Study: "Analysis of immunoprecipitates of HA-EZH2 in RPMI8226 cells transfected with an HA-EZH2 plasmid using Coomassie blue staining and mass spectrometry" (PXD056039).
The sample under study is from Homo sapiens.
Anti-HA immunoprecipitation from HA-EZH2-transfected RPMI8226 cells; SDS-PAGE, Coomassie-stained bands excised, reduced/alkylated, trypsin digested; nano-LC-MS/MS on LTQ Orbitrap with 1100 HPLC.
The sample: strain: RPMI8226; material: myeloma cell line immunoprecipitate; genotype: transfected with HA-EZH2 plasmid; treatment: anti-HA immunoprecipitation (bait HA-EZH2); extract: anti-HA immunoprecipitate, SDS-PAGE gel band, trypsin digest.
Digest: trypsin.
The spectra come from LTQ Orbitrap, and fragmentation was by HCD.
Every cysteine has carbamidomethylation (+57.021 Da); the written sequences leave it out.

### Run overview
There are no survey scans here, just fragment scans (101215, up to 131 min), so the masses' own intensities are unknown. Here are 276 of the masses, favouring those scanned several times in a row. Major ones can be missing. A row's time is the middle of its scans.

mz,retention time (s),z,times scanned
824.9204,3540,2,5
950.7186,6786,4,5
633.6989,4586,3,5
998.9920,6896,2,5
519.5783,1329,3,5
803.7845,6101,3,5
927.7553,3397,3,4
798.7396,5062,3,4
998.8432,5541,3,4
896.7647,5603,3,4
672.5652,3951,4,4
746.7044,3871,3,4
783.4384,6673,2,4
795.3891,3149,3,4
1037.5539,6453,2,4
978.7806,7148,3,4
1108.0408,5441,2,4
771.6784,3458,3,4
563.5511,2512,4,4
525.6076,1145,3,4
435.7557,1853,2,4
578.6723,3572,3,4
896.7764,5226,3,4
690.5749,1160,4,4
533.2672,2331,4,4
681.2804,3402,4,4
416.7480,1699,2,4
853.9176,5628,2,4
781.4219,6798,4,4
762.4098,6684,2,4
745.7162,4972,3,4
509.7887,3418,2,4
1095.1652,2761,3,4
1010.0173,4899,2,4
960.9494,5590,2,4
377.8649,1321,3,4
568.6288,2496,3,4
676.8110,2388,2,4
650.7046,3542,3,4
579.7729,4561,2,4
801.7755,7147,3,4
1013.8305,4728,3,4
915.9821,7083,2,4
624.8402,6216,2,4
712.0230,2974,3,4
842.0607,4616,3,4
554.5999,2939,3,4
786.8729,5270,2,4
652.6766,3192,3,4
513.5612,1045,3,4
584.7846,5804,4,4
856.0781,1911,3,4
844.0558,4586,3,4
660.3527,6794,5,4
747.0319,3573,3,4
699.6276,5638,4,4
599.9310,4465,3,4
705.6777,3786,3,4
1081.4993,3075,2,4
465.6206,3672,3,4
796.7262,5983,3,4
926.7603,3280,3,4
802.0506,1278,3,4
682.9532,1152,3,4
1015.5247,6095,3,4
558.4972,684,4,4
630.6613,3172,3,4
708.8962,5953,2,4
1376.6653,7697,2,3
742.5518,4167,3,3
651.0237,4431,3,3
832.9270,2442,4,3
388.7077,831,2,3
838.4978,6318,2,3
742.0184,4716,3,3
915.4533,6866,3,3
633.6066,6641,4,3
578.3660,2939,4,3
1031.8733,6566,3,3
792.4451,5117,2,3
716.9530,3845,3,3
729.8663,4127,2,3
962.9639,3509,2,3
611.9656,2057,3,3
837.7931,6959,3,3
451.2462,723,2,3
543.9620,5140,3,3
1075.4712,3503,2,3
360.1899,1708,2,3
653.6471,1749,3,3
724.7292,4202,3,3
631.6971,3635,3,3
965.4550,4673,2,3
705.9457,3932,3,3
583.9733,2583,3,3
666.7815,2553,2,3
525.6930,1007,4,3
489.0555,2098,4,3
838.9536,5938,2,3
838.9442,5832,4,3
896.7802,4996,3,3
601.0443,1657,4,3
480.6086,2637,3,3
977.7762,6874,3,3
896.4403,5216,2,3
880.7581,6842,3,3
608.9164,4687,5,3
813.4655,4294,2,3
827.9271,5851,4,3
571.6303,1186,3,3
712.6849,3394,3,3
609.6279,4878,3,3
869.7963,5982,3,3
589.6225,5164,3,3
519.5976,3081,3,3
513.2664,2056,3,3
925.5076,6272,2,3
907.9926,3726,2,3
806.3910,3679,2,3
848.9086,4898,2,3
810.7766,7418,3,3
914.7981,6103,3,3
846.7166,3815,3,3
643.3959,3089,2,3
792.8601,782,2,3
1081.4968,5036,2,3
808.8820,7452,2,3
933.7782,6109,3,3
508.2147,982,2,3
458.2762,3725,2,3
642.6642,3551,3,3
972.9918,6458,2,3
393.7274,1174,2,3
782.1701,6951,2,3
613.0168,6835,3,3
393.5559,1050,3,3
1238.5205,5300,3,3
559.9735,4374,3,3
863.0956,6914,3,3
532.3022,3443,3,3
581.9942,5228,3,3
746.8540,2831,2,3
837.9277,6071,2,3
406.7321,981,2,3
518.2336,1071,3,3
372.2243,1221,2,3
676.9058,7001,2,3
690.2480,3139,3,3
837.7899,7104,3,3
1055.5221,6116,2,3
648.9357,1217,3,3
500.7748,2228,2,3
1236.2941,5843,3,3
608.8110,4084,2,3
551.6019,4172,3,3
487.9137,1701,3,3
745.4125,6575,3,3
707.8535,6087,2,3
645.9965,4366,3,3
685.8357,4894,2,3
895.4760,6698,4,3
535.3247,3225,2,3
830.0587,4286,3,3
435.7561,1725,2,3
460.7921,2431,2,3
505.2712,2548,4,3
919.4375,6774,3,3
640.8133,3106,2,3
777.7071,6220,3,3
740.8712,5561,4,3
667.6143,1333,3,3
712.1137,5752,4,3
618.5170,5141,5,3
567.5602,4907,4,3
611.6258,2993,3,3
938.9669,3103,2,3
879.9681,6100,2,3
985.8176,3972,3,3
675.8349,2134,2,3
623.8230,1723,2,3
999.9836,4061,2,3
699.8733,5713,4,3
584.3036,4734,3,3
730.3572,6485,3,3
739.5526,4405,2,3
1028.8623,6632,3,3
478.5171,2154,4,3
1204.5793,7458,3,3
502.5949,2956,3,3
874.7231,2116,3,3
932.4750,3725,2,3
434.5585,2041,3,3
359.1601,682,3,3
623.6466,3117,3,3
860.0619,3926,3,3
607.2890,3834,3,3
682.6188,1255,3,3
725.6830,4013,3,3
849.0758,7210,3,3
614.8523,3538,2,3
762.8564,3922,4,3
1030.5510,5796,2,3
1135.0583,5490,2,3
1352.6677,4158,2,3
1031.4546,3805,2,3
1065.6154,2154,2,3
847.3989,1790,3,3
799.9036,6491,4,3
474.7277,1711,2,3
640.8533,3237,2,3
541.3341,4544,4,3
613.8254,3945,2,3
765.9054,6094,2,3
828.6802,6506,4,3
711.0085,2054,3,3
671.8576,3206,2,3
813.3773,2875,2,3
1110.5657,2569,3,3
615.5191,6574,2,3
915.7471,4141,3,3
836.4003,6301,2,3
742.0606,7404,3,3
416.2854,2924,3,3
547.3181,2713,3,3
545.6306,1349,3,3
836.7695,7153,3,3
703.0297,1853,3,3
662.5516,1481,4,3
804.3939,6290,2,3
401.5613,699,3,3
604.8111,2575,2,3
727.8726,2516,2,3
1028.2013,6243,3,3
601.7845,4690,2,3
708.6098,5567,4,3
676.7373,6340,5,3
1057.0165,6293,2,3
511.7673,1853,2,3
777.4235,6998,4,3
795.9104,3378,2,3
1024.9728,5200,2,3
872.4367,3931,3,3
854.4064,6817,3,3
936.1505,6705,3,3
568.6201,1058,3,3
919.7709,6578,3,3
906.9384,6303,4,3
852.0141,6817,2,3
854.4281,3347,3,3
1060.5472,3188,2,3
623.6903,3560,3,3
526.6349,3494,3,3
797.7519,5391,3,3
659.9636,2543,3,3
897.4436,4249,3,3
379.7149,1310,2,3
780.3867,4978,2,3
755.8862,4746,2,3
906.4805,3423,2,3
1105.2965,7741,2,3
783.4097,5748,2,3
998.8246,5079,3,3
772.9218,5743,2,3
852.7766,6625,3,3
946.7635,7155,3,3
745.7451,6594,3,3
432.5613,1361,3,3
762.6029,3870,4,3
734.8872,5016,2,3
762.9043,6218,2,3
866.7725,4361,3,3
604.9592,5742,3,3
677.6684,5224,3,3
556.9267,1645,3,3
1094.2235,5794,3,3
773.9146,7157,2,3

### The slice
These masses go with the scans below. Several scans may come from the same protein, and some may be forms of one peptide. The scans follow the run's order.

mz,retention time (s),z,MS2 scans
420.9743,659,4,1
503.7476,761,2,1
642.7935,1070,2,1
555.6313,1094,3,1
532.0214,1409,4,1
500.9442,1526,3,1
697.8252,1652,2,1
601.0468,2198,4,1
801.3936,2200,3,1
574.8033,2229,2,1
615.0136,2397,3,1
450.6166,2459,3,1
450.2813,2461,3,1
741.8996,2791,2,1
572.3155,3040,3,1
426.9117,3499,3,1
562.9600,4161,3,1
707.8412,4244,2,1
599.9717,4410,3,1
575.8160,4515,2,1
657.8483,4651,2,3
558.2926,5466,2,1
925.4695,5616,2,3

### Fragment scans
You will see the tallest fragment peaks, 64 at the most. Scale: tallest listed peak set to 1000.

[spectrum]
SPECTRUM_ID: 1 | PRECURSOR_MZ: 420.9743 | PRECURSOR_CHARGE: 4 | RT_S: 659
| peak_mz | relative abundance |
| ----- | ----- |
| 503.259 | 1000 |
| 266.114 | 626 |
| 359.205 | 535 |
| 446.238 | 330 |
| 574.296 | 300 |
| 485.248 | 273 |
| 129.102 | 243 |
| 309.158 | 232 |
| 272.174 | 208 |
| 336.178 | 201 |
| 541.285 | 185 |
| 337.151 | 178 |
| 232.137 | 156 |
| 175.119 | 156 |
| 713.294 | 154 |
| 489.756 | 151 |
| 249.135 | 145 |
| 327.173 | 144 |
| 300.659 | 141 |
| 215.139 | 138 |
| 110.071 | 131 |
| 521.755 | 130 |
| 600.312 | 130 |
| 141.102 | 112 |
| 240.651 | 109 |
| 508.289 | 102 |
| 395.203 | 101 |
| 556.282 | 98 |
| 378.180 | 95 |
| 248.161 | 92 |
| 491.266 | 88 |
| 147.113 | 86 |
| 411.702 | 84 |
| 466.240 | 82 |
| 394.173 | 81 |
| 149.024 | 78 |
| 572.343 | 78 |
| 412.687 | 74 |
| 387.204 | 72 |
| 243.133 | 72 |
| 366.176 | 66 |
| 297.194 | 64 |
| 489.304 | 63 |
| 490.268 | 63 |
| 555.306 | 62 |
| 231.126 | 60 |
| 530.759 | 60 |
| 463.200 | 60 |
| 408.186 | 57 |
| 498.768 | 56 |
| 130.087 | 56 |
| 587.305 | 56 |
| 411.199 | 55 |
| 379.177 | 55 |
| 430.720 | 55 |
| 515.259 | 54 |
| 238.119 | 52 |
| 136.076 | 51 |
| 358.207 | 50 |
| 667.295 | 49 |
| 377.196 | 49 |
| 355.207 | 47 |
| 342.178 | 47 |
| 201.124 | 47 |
Matched peaks: y1 (147.11), y2 (248.16), y4 (489.30), y6^2 (387.20), y7^2 (430.72), y8^2 (466.24), y9^2 (530.76), y10^2 (587.31), b3 (395.20), b4 (508.29), y1-H2O (129.10), y1-NH3 (130.09), y3-H2O (358.21), y5-CH4SO (572.34), y6-CH4SO^2 (355.21), y9-H2O^2 (521.76), y10-CH4SO^2 (555.31), b2-NH3 (249.14), b3-H2O (377.20), b3-NH3 (378.18), b4-NH3 (491.27), b8-NH3^2 (446.24), imm. H (110.07)
Proposed peptides:
1. KHEILEASHM(ox)IQTK: 99%

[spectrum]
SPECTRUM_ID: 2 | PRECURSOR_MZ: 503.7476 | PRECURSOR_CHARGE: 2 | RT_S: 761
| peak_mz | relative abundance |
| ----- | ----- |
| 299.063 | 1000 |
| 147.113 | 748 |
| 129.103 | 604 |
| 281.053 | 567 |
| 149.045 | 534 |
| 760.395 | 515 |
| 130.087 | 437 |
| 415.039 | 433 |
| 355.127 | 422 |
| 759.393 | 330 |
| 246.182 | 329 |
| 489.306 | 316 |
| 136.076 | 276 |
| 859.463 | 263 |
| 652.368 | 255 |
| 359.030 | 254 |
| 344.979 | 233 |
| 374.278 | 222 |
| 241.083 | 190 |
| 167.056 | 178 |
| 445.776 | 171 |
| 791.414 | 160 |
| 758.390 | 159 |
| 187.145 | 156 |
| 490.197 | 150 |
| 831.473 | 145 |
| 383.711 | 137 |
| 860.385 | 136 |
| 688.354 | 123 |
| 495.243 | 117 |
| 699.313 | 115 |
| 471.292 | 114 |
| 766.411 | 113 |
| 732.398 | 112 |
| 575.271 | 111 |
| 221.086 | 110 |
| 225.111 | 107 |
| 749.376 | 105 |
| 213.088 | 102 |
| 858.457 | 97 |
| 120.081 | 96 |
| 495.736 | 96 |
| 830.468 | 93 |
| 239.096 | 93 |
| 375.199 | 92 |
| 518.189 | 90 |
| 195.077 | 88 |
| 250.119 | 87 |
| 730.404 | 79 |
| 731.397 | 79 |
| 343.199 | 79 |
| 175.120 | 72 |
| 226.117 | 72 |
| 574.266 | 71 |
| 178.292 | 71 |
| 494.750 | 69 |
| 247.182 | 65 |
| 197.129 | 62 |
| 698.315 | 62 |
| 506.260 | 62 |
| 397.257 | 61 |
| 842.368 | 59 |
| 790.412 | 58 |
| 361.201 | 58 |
Matched peaks: y1 (147.11), y2 (246.18), y3 (374.28), y4 (489.31), y5 (652.37), y6 (766.41), y6^2 (383.71), b2 (241.08), b3 (355.13), b4 (518.19), b7 (860.39), y1-H2O (129.10), y1-NH3 (130.09), y4-H2O (471.29), y6-NH3^2 (375.20), b7-H2O (842.37), a2 (213.09), a4 (490.20), internal DKV (343.20), internal YDKV (506.26), imm. Y (136.08)
Proposed peptides:
1. (pyro)-QENYDKVK: 99%

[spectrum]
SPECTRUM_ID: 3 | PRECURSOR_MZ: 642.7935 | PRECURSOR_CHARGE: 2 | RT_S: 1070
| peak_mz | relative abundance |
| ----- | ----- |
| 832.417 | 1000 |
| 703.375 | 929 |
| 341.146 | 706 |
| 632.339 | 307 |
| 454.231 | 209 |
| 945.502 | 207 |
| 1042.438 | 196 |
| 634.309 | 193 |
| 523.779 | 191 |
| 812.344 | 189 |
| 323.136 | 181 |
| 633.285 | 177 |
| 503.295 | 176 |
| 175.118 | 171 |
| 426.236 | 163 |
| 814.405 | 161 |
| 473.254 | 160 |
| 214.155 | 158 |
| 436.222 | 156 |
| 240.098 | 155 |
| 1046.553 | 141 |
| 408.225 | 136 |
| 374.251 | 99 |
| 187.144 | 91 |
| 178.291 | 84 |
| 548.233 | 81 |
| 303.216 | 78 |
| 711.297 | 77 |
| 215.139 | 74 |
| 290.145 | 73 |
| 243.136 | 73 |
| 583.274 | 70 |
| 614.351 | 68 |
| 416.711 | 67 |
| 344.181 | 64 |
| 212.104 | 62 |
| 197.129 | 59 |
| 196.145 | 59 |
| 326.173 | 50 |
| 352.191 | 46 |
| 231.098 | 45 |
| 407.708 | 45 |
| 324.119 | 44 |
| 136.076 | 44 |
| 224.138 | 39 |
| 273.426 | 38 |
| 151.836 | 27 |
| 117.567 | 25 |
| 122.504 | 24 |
Matched peaks: y1 (175.12), y2 (290.15), y4 (548.23), y5 (711.30), y6 (812.34), y8 (1042.44), b2-H2O (224.14), b3-NH3 (326.17), b4-H2O (454.23), a2 (214.16), precursor-H2O^2 (633.29), imm. Y (136.08)
Proposed peptides:
1. QLTETYEEDR selected as M+1: 99%

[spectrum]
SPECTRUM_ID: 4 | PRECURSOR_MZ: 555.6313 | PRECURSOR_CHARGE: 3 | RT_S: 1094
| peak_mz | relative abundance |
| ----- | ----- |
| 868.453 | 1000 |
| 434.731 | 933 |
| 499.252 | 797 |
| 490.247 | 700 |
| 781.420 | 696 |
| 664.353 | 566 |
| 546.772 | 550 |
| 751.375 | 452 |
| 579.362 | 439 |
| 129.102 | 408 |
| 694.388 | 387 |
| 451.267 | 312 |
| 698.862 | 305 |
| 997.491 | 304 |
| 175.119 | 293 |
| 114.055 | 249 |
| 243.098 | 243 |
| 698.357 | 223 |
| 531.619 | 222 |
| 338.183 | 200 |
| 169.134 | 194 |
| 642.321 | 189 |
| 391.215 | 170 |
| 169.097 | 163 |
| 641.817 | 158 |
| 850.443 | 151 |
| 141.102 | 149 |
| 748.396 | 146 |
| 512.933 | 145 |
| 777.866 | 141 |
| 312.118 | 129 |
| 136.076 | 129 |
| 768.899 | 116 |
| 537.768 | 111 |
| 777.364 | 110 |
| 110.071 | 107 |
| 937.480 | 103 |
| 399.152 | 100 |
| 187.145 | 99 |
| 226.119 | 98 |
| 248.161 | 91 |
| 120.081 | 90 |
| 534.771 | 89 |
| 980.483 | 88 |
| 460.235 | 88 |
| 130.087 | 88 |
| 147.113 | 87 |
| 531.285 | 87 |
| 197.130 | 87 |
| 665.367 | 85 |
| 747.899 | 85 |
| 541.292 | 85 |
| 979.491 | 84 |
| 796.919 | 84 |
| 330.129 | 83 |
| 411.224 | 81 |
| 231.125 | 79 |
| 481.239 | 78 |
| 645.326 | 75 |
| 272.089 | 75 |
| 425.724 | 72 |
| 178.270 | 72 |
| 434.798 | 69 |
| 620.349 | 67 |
Matched peaks: y1 (147.11), y2 (248.16), y5 (620.35), y13^2 (768.90), y13^3 (512.93), b7^2 (411.22), b11^2 (645.33), y1-H2O (129.10), y1-NH3 (130.09), b13-NH3^2 (751.38), imm. H (110.07)
Proposed peptides:
1. KHEILEASHMIQTK: 90%

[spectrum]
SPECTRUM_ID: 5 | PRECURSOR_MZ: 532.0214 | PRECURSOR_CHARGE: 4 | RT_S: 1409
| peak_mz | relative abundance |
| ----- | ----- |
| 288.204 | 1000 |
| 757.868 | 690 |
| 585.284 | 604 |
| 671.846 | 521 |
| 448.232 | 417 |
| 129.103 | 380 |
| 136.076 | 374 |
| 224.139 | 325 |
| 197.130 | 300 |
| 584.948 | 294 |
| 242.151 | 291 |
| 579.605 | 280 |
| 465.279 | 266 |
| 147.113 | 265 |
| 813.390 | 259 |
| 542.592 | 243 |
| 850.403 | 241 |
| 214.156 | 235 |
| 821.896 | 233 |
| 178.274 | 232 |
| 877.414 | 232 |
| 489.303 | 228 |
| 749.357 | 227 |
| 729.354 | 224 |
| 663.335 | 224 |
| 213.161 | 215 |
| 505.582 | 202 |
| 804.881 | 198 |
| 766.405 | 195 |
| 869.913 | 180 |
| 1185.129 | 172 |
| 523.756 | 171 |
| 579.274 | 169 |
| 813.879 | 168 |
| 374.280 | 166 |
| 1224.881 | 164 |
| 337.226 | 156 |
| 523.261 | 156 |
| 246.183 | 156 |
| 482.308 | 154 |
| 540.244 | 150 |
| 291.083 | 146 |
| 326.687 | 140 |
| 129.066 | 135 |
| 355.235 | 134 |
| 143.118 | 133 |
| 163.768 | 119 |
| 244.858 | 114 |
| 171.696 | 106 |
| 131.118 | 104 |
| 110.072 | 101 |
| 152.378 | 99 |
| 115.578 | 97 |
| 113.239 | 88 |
Relative to scan 2, the neutral mass is about 1118.58 Da heavier. Shared peaks include that scan's y1, y2, y3, y4 and y6.
Matched peaks: y1 (147.11), y2 (246.18), y3 (374.28), y4 (489.30), y5^2 (326.69), y6 (766.41), y7^2 (448.23), y10^2 (671.85), y11^2 (729.35), y12^2 (757.87), y12^3 (505.58), y13^2 (821.90), b2 (242.15), b3 (355.24), y1-H2O (129.10), y10-NH3^2 (663.34), y12-NH3^2 (749.36), y13-NH3^2 (813.39), y14-NH3^2 (877.41), b2-H2O (224.14), b3-H2O (337.23), b4-H2O (465.28), a2 (214.16), imm. Y (136.08)
Proposed peptides:
1. QLIQQGDYRQENYDKVK: 99%

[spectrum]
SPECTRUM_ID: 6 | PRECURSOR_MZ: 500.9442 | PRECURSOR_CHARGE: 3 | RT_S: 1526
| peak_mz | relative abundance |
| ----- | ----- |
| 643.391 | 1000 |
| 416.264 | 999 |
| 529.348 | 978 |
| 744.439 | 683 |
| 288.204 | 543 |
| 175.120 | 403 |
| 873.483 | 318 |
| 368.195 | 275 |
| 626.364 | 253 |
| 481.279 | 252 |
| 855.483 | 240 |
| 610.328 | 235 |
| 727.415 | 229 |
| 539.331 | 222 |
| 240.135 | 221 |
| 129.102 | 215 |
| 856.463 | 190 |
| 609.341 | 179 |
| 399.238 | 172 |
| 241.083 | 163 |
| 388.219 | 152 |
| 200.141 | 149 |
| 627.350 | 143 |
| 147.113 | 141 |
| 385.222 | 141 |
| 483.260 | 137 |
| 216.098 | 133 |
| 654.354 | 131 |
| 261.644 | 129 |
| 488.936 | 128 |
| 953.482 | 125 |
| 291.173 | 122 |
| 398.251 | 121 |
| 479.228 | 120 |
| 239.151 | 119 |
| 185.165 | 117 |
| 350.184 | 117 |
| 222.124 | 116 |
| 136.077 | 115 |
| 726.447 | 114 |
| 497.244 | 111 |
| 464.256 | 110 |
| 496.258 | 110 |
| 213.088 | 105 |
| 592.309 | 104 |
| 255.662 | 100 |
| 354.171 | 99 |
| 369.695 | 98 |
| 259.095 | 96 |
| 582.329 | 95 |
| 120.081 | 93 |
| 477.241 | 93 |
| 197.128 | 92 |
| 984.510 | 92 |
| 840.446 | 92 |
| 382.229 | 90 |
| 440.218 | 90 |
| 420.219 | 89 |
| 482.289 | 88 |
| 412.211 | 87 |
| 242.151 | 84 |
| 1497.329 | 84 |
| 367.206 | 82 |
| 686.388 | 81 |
Matched peaks: y1 (175.12), y2 (288.20), y3 (416.26), y4 (529.35), y5 (643.39), y6 (744.44), y7 (873.48), y11^2 (686.39), b3 (385.22), b5 (627.35), y3-H2O (398.25), y3-NH3 (399.24), y5-NH3 (626.36), y6-NH3 (727.42), y7-NH3 (856.46), y8-H2O (984.51), b2-H2O (239.15), b2-NH3 (240.14), b2-H2O^2 (120.08), b3-NH3 (368.20), b4-NH3 (481.28), b5-H2O (609.34), b5-NH3 (610.33), b6-H2O^2 (369.70), b7-H2O^2 (420.22), b8-H2O (953.48), b8-H2O^2 (477.24), b11-H2O^2 (654.35), internal TN (216.10), internal EE-H2O (241.08), internal QL (242.15), internal EE (259.10)
Proposed peptides:
1. QKQLEETNLQLR selected as M+1: 99%

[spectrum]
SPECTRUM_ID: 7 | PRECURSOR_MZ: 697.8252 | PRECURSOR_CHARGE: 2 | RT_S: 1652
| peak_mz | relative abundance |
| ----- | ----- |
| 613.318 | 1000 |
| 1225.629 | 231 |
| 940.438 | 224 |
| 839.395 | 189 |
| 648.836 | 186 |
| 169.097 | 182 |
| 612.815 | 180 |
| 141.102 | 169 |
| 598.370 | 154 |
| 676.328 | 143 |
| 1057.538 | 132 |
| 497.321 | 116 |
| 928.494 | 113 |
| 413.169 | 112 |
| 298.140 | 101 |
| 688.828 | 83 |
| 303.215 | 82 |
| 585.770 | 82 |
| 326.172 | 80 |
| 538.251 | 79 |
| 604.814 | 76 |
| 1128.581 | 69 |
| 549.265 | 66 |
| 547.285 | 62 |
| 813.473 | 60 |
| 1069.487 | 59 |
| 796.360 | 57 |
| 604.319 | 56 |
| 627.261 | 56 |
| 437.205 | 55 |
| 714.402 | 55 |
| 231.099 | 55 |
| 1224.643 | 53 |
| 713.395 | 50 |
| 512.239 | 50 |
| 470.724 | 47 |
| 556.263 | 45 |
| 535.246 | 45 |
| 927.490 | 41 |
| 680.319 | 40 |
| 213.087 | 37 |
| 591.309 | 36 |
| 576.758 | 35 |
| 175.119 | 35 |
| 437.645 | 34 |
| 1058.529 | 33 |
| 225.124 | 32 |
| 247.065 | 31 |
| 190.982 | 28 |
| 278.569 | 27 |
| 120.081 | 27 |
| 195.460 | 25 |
Matched peaks: y2 (303.22), y4 (547.29), y5 (676.33), y6 (839.40), y7 (940.44), y7^2 (470.72), y8 (1069.49), y8^2 (535.25), y9^2 (585.77), b2 (225.12), b3 (326.17), b5 (556.26), y9-H2O^2 (576.76), b4-H2O (437.21), b5-H2O (538.25), precursor-H2O^2 (688.83)
Proposed peptides:
1. (pyro)-QLTETYEEDRK: 99%

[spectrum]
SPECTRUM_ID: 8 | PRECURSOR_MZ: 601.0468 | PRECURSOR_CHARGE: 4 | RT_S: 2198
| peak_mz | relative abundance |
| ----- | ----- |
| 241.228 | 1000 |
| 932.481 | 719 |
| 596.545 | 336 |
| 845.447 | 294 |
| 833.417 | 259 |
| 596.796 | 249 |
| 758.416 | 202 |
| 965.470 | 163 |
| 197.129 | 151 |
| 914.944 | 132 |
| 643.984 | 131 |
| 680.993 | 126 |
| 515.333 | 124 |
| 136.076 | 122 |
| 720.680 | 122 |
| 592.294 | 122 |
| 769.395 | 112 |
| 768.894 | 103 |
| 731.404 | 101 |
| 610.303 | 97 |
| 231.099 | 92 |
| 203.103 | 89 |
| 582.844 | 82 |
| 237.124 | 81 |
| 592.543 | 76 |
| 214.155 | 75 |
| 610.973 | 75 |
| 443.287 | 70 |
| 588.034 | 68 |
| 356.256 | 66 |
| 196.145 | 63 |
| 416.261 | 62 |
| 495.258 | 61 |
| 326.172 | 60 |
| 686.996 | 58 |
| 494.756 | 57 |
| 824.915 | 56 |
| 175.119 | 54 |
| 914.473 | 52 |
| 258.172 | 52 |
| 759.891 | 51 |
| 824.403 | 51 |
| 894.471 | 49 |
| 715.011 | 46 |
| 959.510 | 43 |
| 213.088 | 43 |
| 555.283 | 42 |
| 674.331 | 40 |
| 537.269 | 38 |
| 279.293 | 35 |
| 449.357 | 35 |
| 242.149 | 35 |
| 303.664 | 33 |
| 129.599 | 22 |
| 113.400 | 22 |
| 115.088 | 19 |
Matched peaks: y1 (175.12), y3 (416.26), y4 (515.33), y4^2 (258.17), y6 (731.40), y7 (894.47), y12^2 (768.89), y13^2 (833.42), y14^2 (914.94), y14^3 (610.30), y15^2 (965.47), y15^3 (643.98), y16^3 (687.00), y17^3 (720.68), b2 (242.15), y12-H2O^2 (759.89), y13-H2O^2 (824.40), b3-NH3 (326.17), b5-H2O (555.28), a2 (214.16), precursor-H2O^4 (596.55), precursor-NH3^4 (596.80), imm. Y (136.08), y12^2 13C (769.40)
Proposed peptides:
1. QLTETYEEDRKNYSEVQIR: 99%

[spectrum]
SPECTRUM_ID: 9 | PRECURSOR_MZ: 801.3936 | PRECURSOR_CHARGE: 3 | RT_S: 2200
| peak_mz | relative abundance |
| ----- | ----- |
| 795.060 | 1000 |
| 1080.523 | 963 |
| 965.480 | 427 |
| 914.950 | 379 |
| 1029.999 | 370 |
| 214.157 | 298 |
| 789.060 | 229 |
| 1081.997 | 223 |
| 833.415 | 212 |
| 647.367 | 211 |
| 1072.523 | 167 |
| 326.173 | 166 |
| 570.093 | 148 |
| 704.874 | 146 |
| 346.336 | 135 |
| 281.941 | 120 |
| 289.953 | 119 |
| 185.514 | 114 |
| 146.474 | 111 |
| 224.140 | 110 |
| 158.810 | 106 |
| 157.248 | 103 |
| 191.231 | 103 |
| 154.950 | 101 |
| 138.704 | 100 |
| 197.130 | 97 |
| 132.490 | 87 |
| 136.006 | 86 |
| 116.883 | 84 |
Matched peaks: y13^2 (833.42), y14^2 (914.95), y15^2 (965.48), y16^2 (1030.00), y17^2 (1080.52), b2-H2O (224.14), b3-NH3 (326.17), a2 (214.16), precursor-H2O^3 (795.06)
Proposed peptides:
1. QLTETYEEDRKNYSEVQIR selected as M+1: 90%

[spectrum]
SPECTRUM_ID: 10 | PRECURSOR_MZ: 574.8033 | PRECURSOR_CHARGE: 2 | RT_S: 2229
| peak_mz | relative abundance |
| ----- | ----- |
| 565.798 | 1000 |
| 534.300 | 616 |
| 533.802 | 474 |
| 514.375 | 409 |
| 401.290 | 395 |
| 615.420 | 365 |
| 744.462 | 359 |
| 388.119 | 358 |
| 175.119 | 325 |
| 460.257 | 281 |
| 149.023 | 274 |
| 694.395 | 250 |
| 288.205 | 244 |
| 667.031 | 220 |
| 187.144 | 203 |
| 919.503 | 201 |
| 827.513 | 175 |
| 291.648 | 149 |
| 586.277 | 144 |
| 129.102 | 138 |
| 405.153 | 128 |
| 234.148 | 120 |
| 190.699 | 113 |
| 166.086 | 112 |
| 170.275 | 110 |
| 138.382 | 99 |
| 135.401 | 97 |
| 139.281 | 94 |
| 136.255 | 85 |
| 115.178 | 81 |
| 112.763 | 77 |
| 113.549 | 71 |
Matched peaks: y1 (175.12), y2 (288.21), y3 (401.29), y4 (514.38), y5 (615.42), y6 (744.46), b3-NH3 (388.12), precursor-H2O^2 (565.80)
Proposed peptides:
1. QEM(ox)ETILLR: 99%

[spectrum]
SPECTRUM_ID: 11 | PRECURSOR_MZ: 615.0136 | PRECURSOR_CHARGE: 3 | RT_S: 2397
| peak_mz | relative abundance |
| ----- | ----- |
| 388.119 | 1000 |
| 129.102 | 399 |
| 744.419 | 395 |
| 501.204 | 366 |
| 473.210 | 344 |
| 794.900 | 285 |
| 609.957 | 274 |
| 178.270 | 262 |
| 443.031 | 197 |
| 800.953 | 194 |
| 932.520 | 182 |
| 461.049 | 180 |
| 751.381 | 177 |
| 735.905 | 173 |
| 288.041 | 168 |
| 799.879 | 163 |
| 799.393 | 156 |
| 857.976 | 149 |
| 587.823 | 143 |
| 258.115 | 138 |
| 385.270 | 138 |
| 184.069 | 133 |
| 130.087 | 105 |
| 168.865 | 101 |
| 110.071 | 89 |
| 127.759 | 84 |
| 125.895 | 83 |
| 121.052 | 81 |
Matched peaks: y8 (932.52), y10^2 (587.82), y13^2 (744.42), y14^2 (800.95), y15^2 (857.98), y1-H2O (129.10), y1-NH3 (130.09), y13-NH3^2 (735.91)
Proposed peptides:
1. KNILAEELSTNKNQLK: 90%

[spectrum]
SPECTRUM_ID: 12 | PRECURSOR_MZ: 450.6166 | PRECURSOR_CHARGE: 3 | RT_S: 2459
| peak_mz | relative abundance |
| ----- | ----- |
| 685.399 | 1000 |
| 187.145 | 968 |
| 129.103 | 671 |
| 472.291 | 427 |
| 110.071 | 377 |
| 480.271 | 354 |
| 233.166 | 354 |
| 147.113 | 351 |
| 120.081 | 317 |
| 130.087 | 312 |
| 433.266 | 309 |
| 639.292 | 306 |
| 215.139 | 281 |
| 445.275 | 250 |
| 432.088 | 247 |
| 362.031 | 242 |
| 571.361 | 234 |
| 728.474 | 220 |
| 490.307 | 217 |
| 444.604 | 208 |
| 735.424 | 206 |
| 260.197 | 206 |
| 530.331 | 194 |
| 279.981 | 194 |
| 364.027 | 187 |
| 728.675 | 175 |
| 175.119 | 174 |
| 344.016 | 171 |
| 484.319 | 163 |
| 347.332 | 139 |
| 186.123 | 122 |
Matched peaks: y1 (147.11), y2 (260.20), y3^2 (187.15), y6 (728.47), y7^2 (433.27), b4 (484.32), b6 (735.42), y1-H2O (129.10), y1-NH3 (130.09), b8-NH3^2 (480.27), precursor-NH3^3 (444.60), imm. H (110.07)
Proposed peptides:
1. KELLHNIQLLK selected as M+1: 99%

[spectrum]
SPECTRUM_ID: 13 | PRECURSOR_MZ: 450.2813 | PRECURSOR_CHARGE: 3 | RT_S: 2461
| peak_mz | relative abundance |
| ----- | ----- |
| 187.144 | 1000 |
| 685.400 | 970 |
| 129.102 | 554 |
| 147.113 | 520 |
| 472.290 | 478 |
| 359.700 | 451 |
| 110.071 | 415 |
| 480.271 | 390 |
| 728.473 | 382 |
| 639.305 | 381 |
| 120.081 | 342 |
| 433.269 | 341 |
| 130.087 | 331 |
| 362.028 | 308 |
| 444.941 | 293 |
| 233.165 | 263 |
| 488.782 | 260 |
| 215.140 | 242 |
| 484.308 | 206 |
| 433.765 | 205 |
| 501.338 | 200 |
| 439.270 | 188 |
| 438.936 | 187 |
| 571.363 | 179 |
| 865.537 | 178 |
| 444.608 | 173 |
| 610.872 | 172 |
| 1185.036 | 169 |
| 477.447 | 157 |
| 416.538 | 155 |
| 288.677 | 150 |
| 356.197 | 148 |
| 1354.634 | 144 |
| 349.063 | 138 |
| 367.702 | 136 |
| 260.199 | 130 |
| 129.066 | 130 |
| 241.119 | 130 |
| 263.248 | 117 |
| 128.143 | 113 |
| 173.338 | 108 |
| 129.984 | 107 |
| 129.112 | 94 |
Matched peaks: y1 (147.11), y2 (260.20), y3^2 (187.14), y4 (501.34), y6 (728.47), y7 (865.54), y7^2 (433.27), y10^2 (610.87), b4 (484.31), b8^2 (488.78), y1-H2O (129.10), y1-NH3 (130.09), b2-NH3 (241.12), b6-NH3^2 (359.70), b8-NH3^2 (480.27), precursor-NH3^3 (444.61), imm. H (110.07)
Proposed peptides:
1. KELLHNIQLLK: 99%

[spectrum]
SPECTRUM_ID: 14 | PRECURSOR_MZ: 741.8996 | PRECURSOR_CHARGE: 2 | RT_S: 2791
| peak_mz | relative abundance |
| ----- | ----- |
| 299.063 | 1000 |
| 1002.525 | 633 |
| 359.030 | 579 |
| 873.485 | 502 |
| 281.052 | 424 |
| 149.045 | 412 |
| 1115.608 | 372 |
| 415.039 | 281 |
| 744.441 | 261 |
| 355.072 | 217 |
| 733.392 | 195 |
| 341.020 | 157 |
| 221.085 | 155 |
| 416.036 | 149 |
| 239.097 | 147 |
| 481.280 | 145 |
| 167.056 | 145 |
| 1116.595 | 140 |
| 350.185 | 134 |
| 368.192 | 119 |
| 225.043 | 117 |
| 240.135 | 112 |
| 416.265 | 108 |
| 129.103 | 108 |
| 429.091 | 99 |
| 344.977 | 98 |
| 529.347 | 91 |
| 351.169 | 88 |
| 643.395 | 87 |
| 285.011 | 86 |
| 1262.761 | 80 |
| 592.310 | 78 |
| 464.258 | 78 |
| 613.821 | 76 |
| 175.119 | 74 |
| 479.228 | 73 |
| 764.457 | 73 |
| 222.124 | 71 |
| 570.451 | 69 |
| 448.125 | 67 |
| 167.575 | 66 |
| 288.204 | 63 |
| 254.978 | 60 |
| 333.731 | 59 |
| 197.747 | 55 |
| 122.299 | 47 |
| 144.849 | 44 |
Matched peaks: y1 (175.12), y2 (288.20), y3 (416.27), y4 (529.35), y5 (643.40), y6 (744.44), y7 (873.49), y8 (1002.53), y9 (1115.61), b2 (240.14), b3 (368.19), b4 (481.28), y10-NH3^2 (613.82), b2-H2O (222.12), b3-H2O (350.19), b3-NH3 (351.17), b4-NH3 (464.26), b5-H2O (592.31), precursor-NH3^2 (733.39)
Proposed peptides:
1. (pyro)-QKQLEETNLQLR: 99%

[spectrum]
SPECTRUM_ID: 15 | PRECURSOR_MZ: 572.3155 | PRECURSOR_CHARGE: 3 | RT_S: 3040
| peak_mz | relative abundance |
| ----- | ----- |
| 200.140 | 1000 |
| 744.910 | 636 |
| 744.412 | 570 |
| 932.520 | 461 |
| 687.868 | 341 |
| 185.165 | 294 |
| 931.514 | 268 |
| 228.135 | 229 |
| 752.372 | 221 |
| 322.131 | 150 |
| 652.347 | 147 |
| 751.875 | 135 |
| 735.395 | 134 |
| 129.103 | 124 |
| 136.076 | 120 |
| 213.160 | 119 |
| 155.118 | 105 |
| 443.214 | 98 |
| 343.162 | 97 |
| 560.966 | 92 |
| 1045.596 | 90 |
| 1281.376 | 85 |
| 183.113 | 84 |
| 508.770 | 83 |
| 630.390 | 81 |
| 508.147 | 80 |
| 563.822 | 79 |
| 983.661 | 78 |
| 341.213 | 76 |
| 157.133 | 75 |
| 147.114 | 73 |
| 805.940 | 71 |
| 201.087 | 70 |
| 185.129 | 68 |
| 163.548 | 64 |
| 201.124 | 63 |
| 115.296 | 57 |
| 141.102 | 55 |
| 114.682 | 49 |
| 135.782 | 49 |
Matched peaks: y1 (147.11), y5 (630.39), y8 (932.52), y9 (1045.60), y11^2 (652.35), y12^2 (687.87), y13^2 (744.41), b2 (228.14), b3 (341.21), y1-H2O (129.10), y13-H2O^2 (735.40), a2 (200.14), internal LA-CO (157.13), internal LS-H2O (183.11), internal LA (185.13), internal AE (201.09), internal LS (201.12), internal LAEE (443.21), y13^2 13C (744.91)
Proposed peptides:
1. NILAEELSTNKNQLK: 99%

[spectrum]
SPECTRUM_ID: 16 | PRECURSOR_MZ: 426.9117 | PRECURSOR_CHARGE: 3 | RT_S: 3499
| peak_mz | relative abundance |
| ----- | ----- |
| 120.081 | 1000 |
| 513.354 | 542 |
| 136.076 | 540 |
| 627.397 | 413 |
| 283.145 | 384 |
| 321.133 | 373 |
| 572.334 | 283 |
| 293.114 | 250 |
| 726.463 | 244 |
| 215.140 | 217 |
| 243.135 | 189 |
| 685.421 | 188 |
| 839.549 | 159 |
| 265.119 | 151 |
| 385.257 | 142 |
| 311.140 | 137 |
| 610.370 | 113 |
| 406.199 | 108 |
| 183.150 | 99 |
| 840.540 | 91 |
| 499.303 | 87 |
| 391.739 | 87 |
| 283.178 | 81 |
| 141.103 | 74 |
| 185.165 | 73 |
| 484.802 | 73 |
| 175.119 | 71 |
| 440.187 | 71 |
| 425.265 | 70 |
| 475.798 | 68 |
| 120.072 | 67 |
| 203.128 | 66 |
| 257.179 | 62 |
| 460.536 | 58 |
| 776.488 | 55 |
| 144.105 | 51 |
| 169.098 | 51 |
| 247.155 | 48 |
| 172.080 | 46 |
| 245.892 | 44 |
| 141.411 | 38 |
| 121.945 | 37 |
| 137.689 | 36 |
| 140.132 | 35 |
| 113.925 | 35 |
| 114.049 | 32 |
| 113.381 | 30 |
Matched peaks: y4 (513.35), y4^2 (257.18), y5 (627.40), y6 (726.46), y7 (839.55), y8^2 (484.80), b2 (311.14), b3 (440.19), y5-NH3 (610.37), y8-H2O^2 (475.80), a2 (283.15), internal EL-CO (215.14), internal EL (243.14), internal YE-CO (265.12), internal YE (293.11), internal YEL (406.20), imm. F (120.08), imm. Y (136.08)
Proposed peptides:
1. FYELVNPLRK: 99%

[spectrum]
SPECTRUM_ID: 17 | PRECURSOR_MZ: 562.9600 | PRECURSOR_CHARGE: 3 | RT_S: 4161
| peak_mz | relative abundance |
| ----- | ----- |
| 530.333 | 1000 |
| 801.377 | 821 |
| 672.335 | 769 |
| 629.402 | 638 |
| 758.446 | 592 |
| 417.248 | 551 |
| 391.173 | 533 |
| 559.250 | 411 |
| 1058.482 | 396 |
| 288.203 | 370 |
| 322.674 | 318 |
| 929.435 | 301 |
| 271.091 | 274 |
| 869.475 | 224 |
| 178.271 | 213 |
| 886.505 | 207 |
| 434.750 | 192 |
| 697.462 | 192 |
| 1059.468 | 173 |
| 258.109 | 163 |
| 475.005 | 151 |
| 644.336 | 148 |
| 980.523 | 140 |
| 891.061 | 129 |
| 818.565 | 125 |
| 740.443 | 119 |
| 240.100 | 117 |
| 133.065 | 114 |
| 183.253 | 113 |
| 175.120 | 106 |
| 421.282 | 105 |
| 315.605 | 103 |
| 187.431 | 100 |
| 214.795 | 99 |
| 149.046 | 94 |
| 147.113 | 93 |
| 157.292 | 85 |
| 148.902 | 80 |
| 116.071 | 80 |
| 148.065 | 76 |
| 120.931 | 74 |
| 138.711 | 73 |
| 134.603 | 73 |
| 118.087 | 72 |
Matched peaks: y1 (175.12), y2 (288.20), y3 (417.25), y4 (530.33), y5 (629.40), y6 (758.45), y7 (886.51), b5 (559.25), b6 (672.34), b7 (801.38), b8 (929.44), b9 (1058.48), y7-NH3 (869.48), y7-H2O^2 (434.75), a6 (644.34), internal EQ-H2O (240.10), internal EQ (258.11)
Proposed peptides:
1. SERDALEQEVIELR: 99%

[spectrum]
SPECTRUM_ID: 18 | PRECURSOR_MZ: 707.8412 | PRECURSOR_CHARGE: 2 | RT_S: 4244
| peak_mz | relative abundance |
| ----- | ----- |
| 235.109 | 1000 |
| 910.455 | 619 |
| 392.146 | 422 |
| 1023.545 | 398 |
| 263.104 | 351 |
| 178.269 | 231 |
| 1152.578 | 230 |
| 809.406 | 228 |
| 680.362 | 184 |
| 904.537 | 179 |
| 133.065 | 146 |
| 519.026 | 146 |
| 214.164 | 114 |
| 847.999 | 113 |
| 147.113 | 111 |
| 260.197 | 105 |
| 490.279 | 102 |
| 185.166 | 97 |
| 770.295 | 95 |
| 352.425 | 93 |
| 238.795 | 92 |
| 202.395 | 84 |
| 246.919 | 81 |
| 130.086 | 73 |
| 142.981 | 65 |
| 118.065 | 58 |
Matched peaks: y1 (147.11), y2 (260.20), y5 (680.36), y6 (809.41), y7 (910.46), y8 (1023.55), y9 (1152.58), b2 (263.10), b3 (392.15), y1-NH3 (130.09), a2 (235.11)
Proposed peptides:
1. DFELTEEQYIK: 99%

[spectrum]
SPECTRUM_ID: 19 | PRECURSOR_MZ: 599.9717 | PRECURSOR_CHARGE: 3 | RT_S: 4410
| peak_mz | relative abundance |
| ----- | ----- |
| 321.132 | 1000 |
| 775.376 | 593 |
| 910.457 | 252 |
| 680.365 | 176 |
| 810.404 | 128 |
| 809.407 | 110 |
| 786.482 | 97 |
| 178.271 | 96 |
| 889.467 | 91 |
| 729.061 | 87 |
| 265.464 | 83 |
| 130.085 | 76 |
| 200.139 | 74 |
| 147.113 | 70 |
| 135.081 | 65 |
Relative to scan 18, the neutral mass is about 383.23 Da heavier. Shared peaks include scan 18's y1, y5, y6 and y7. Shifted by that mass: scan 18's b3 to 775.38 (b6 here).
Matched peaks: y1 (147.11), y5 (680.37), y6 (809.41), y7 (910.46), b6 (775.38), y1-NH3 (130.09), a2 (200.14)
Proposed peptides:
1. NLRDFELTEEQYIK: 90%

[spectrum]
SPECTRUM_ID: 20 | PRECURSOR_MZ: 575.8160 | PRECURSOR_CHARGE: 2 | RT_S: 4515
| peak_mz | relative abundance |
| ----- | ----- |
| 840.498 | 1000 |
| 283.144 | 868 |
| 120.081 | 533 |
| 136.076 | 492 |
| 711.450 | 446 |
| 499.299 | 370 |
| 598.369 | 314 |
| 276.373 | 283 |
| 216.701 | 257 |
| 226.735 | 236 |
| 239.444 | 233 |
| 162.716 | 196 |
Against scan 16, this peptide measures about 128.10 Da lighter. Moved by the same mass: scan 16's y5 to 499.30 (y4 here), y6 to 598.37 (y5 here), y7 to 711.45 (y6 here).
Matched peaks: y4 (499.30), y5 (598.37), y6 (711.45), y7 (840.50), a2 (283.14), imm. F (120.08), imm. Y (136.08)
Proposed peptides:
1. FYELVNPLR: 99%

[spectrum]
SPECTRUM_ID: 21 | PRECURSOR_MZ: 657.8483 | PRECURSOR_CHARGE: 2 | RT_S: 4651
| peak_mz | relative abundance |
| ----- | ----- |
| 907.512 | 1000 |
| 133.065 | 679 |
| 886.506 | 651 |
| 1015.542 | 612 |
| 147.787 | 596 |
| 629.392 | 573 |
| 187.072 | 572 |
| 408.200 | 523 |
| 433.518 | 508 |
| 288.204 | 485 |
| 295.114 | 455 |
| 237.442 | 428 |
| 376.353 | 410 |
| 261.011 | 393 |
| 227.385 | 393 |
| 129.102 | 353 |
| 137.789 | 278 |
Relative to scan 17, this peptide measures about 372.18 Da lighter. Shared peaks include scan 17's y2 and y7. Moved by the same mass: scan 17's b5 to 187.07 (b2 here).
Matched peaks: y2 (288.20), y7 (886.51), y8 (1015.54), b2 (187.07)
Proposed peptides:
1. DALEQEVIELR: 99%

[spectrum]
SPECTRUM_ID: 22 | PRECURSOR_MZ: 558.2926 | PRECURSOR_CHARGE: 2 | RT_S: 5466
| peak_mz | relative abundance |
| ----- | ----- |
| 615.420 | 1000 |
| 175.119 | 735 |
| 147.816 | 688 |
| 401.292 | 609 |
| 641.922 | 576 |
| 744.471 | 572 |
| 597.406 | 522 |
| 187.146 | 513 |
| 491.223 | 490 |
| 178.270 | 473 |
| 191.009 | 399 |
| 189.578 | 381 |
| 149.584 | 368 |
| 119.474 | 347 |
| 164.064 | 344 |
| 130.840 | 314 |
Relative to scan 10, the neutral mass is about 33.02 Da lighter. Shared peaks include scan 10's y1, y3, y5 and y6.
Matched peaks: y1 (175.12), y3 (401.29), y5 (615.42), y6 (744.47), y5-H2O (597.41)
Proposed peptides:
1. (pyro)-QEMETILLR: 98%

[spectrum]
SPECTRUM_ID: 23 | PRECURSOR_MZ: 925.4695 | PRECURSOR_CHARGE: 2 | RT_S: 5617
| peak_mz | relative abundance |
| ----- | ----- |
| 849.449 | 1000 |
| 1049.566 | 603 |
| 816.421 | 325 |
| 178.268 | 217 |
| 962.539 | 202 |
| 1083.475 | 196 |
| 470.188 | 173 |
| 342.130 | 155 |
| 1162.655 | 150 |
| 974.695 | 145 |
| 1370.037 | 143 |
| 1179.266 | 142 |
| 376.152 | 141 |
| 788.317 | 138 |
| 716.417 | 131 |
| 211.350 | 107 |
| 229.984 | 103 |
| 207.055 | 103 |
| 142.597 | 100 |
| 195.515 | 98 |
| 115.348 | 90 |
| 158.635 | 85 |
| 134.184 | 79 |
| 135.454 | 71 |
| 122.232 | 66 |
Matched peaks: y7 (849.45), y8 (962.54), y9 (1049.57), y10 (1162.66), y14^2 (816.42), internal PED (342.13), internal PEDQ (470.19)
Proposed peptides:
1. AFPEDQLSIPEYVSVR: 90%

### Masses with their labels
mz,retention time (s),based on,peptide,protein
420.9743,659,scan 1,KHEILEASHM(ox)IQTK,PIBF1
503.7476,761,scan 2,(pyro)-QENYDKVK,PIBF1
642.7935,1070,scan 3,QLTETYEEDR selected as M+1,PIBF1
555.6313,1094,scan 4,KHEILEASHMIQTK,PIBF1
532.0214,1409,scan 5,QLIQQGDYRQENYDKVK,PIBF1
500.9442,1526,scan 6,QKQLEETNLQLR selected as M+1,PIBF1
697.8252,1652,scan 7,(pyro)-QLTETYEEDRK,PIBF1
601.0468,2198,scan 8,QLTETYEEDRKNYSEVQIR,PIBF1
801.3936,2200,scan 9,QLTETYEEDRKNYSEVQIR selected as M+1,PIBF1
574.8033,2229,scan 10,QEM(ox)ETILLR,PIBF1
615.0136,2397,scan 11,KNILAEELSTNKNQLK,PIBF1
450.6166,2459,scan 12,KELLHNIQLLK selected as M+1,PIBF1
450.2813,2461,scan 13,KELLHNIQLLK,PIBF1
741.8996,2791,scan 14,(pyro)-QKQLEETNLQLR,PIBF1
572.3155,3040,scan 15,NILAEELSTNKNQLK,PIBF1
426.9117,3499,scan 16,FYELVNPLRK,PIBF1
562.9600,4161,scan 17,SERDALEQEVIELR,PIBF1
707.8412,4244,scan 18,DFELTEEQYIK,PIBF1
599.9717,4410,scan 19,NLRDFELTEEQYIK,PIBF1
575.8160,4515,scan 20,FYELVNPLR,PIBF1
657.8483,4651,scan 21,DALEQEVIELR,PIBF1
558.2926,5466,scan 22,(pyro)-QEMETILLR,PIBF1
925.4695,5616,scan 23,AFPEDQLSIPEYVSVR,PIBF1

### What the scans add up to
- Scans 1, 2, 3, 4, 5, 6, 7, 8, 9, 10, 11, 12, 13, 14, 15, 16, 17, 18, 19, 20, 21, 22 and 23: 18 peptides of Progesterone-induced-blocking factor 1 (PIBF1, Q8WXW3). These scans cover residues 54-64, 126-146, 155-168, 171-196, 205-239, 252-282 and 284-297 of its 757 residues.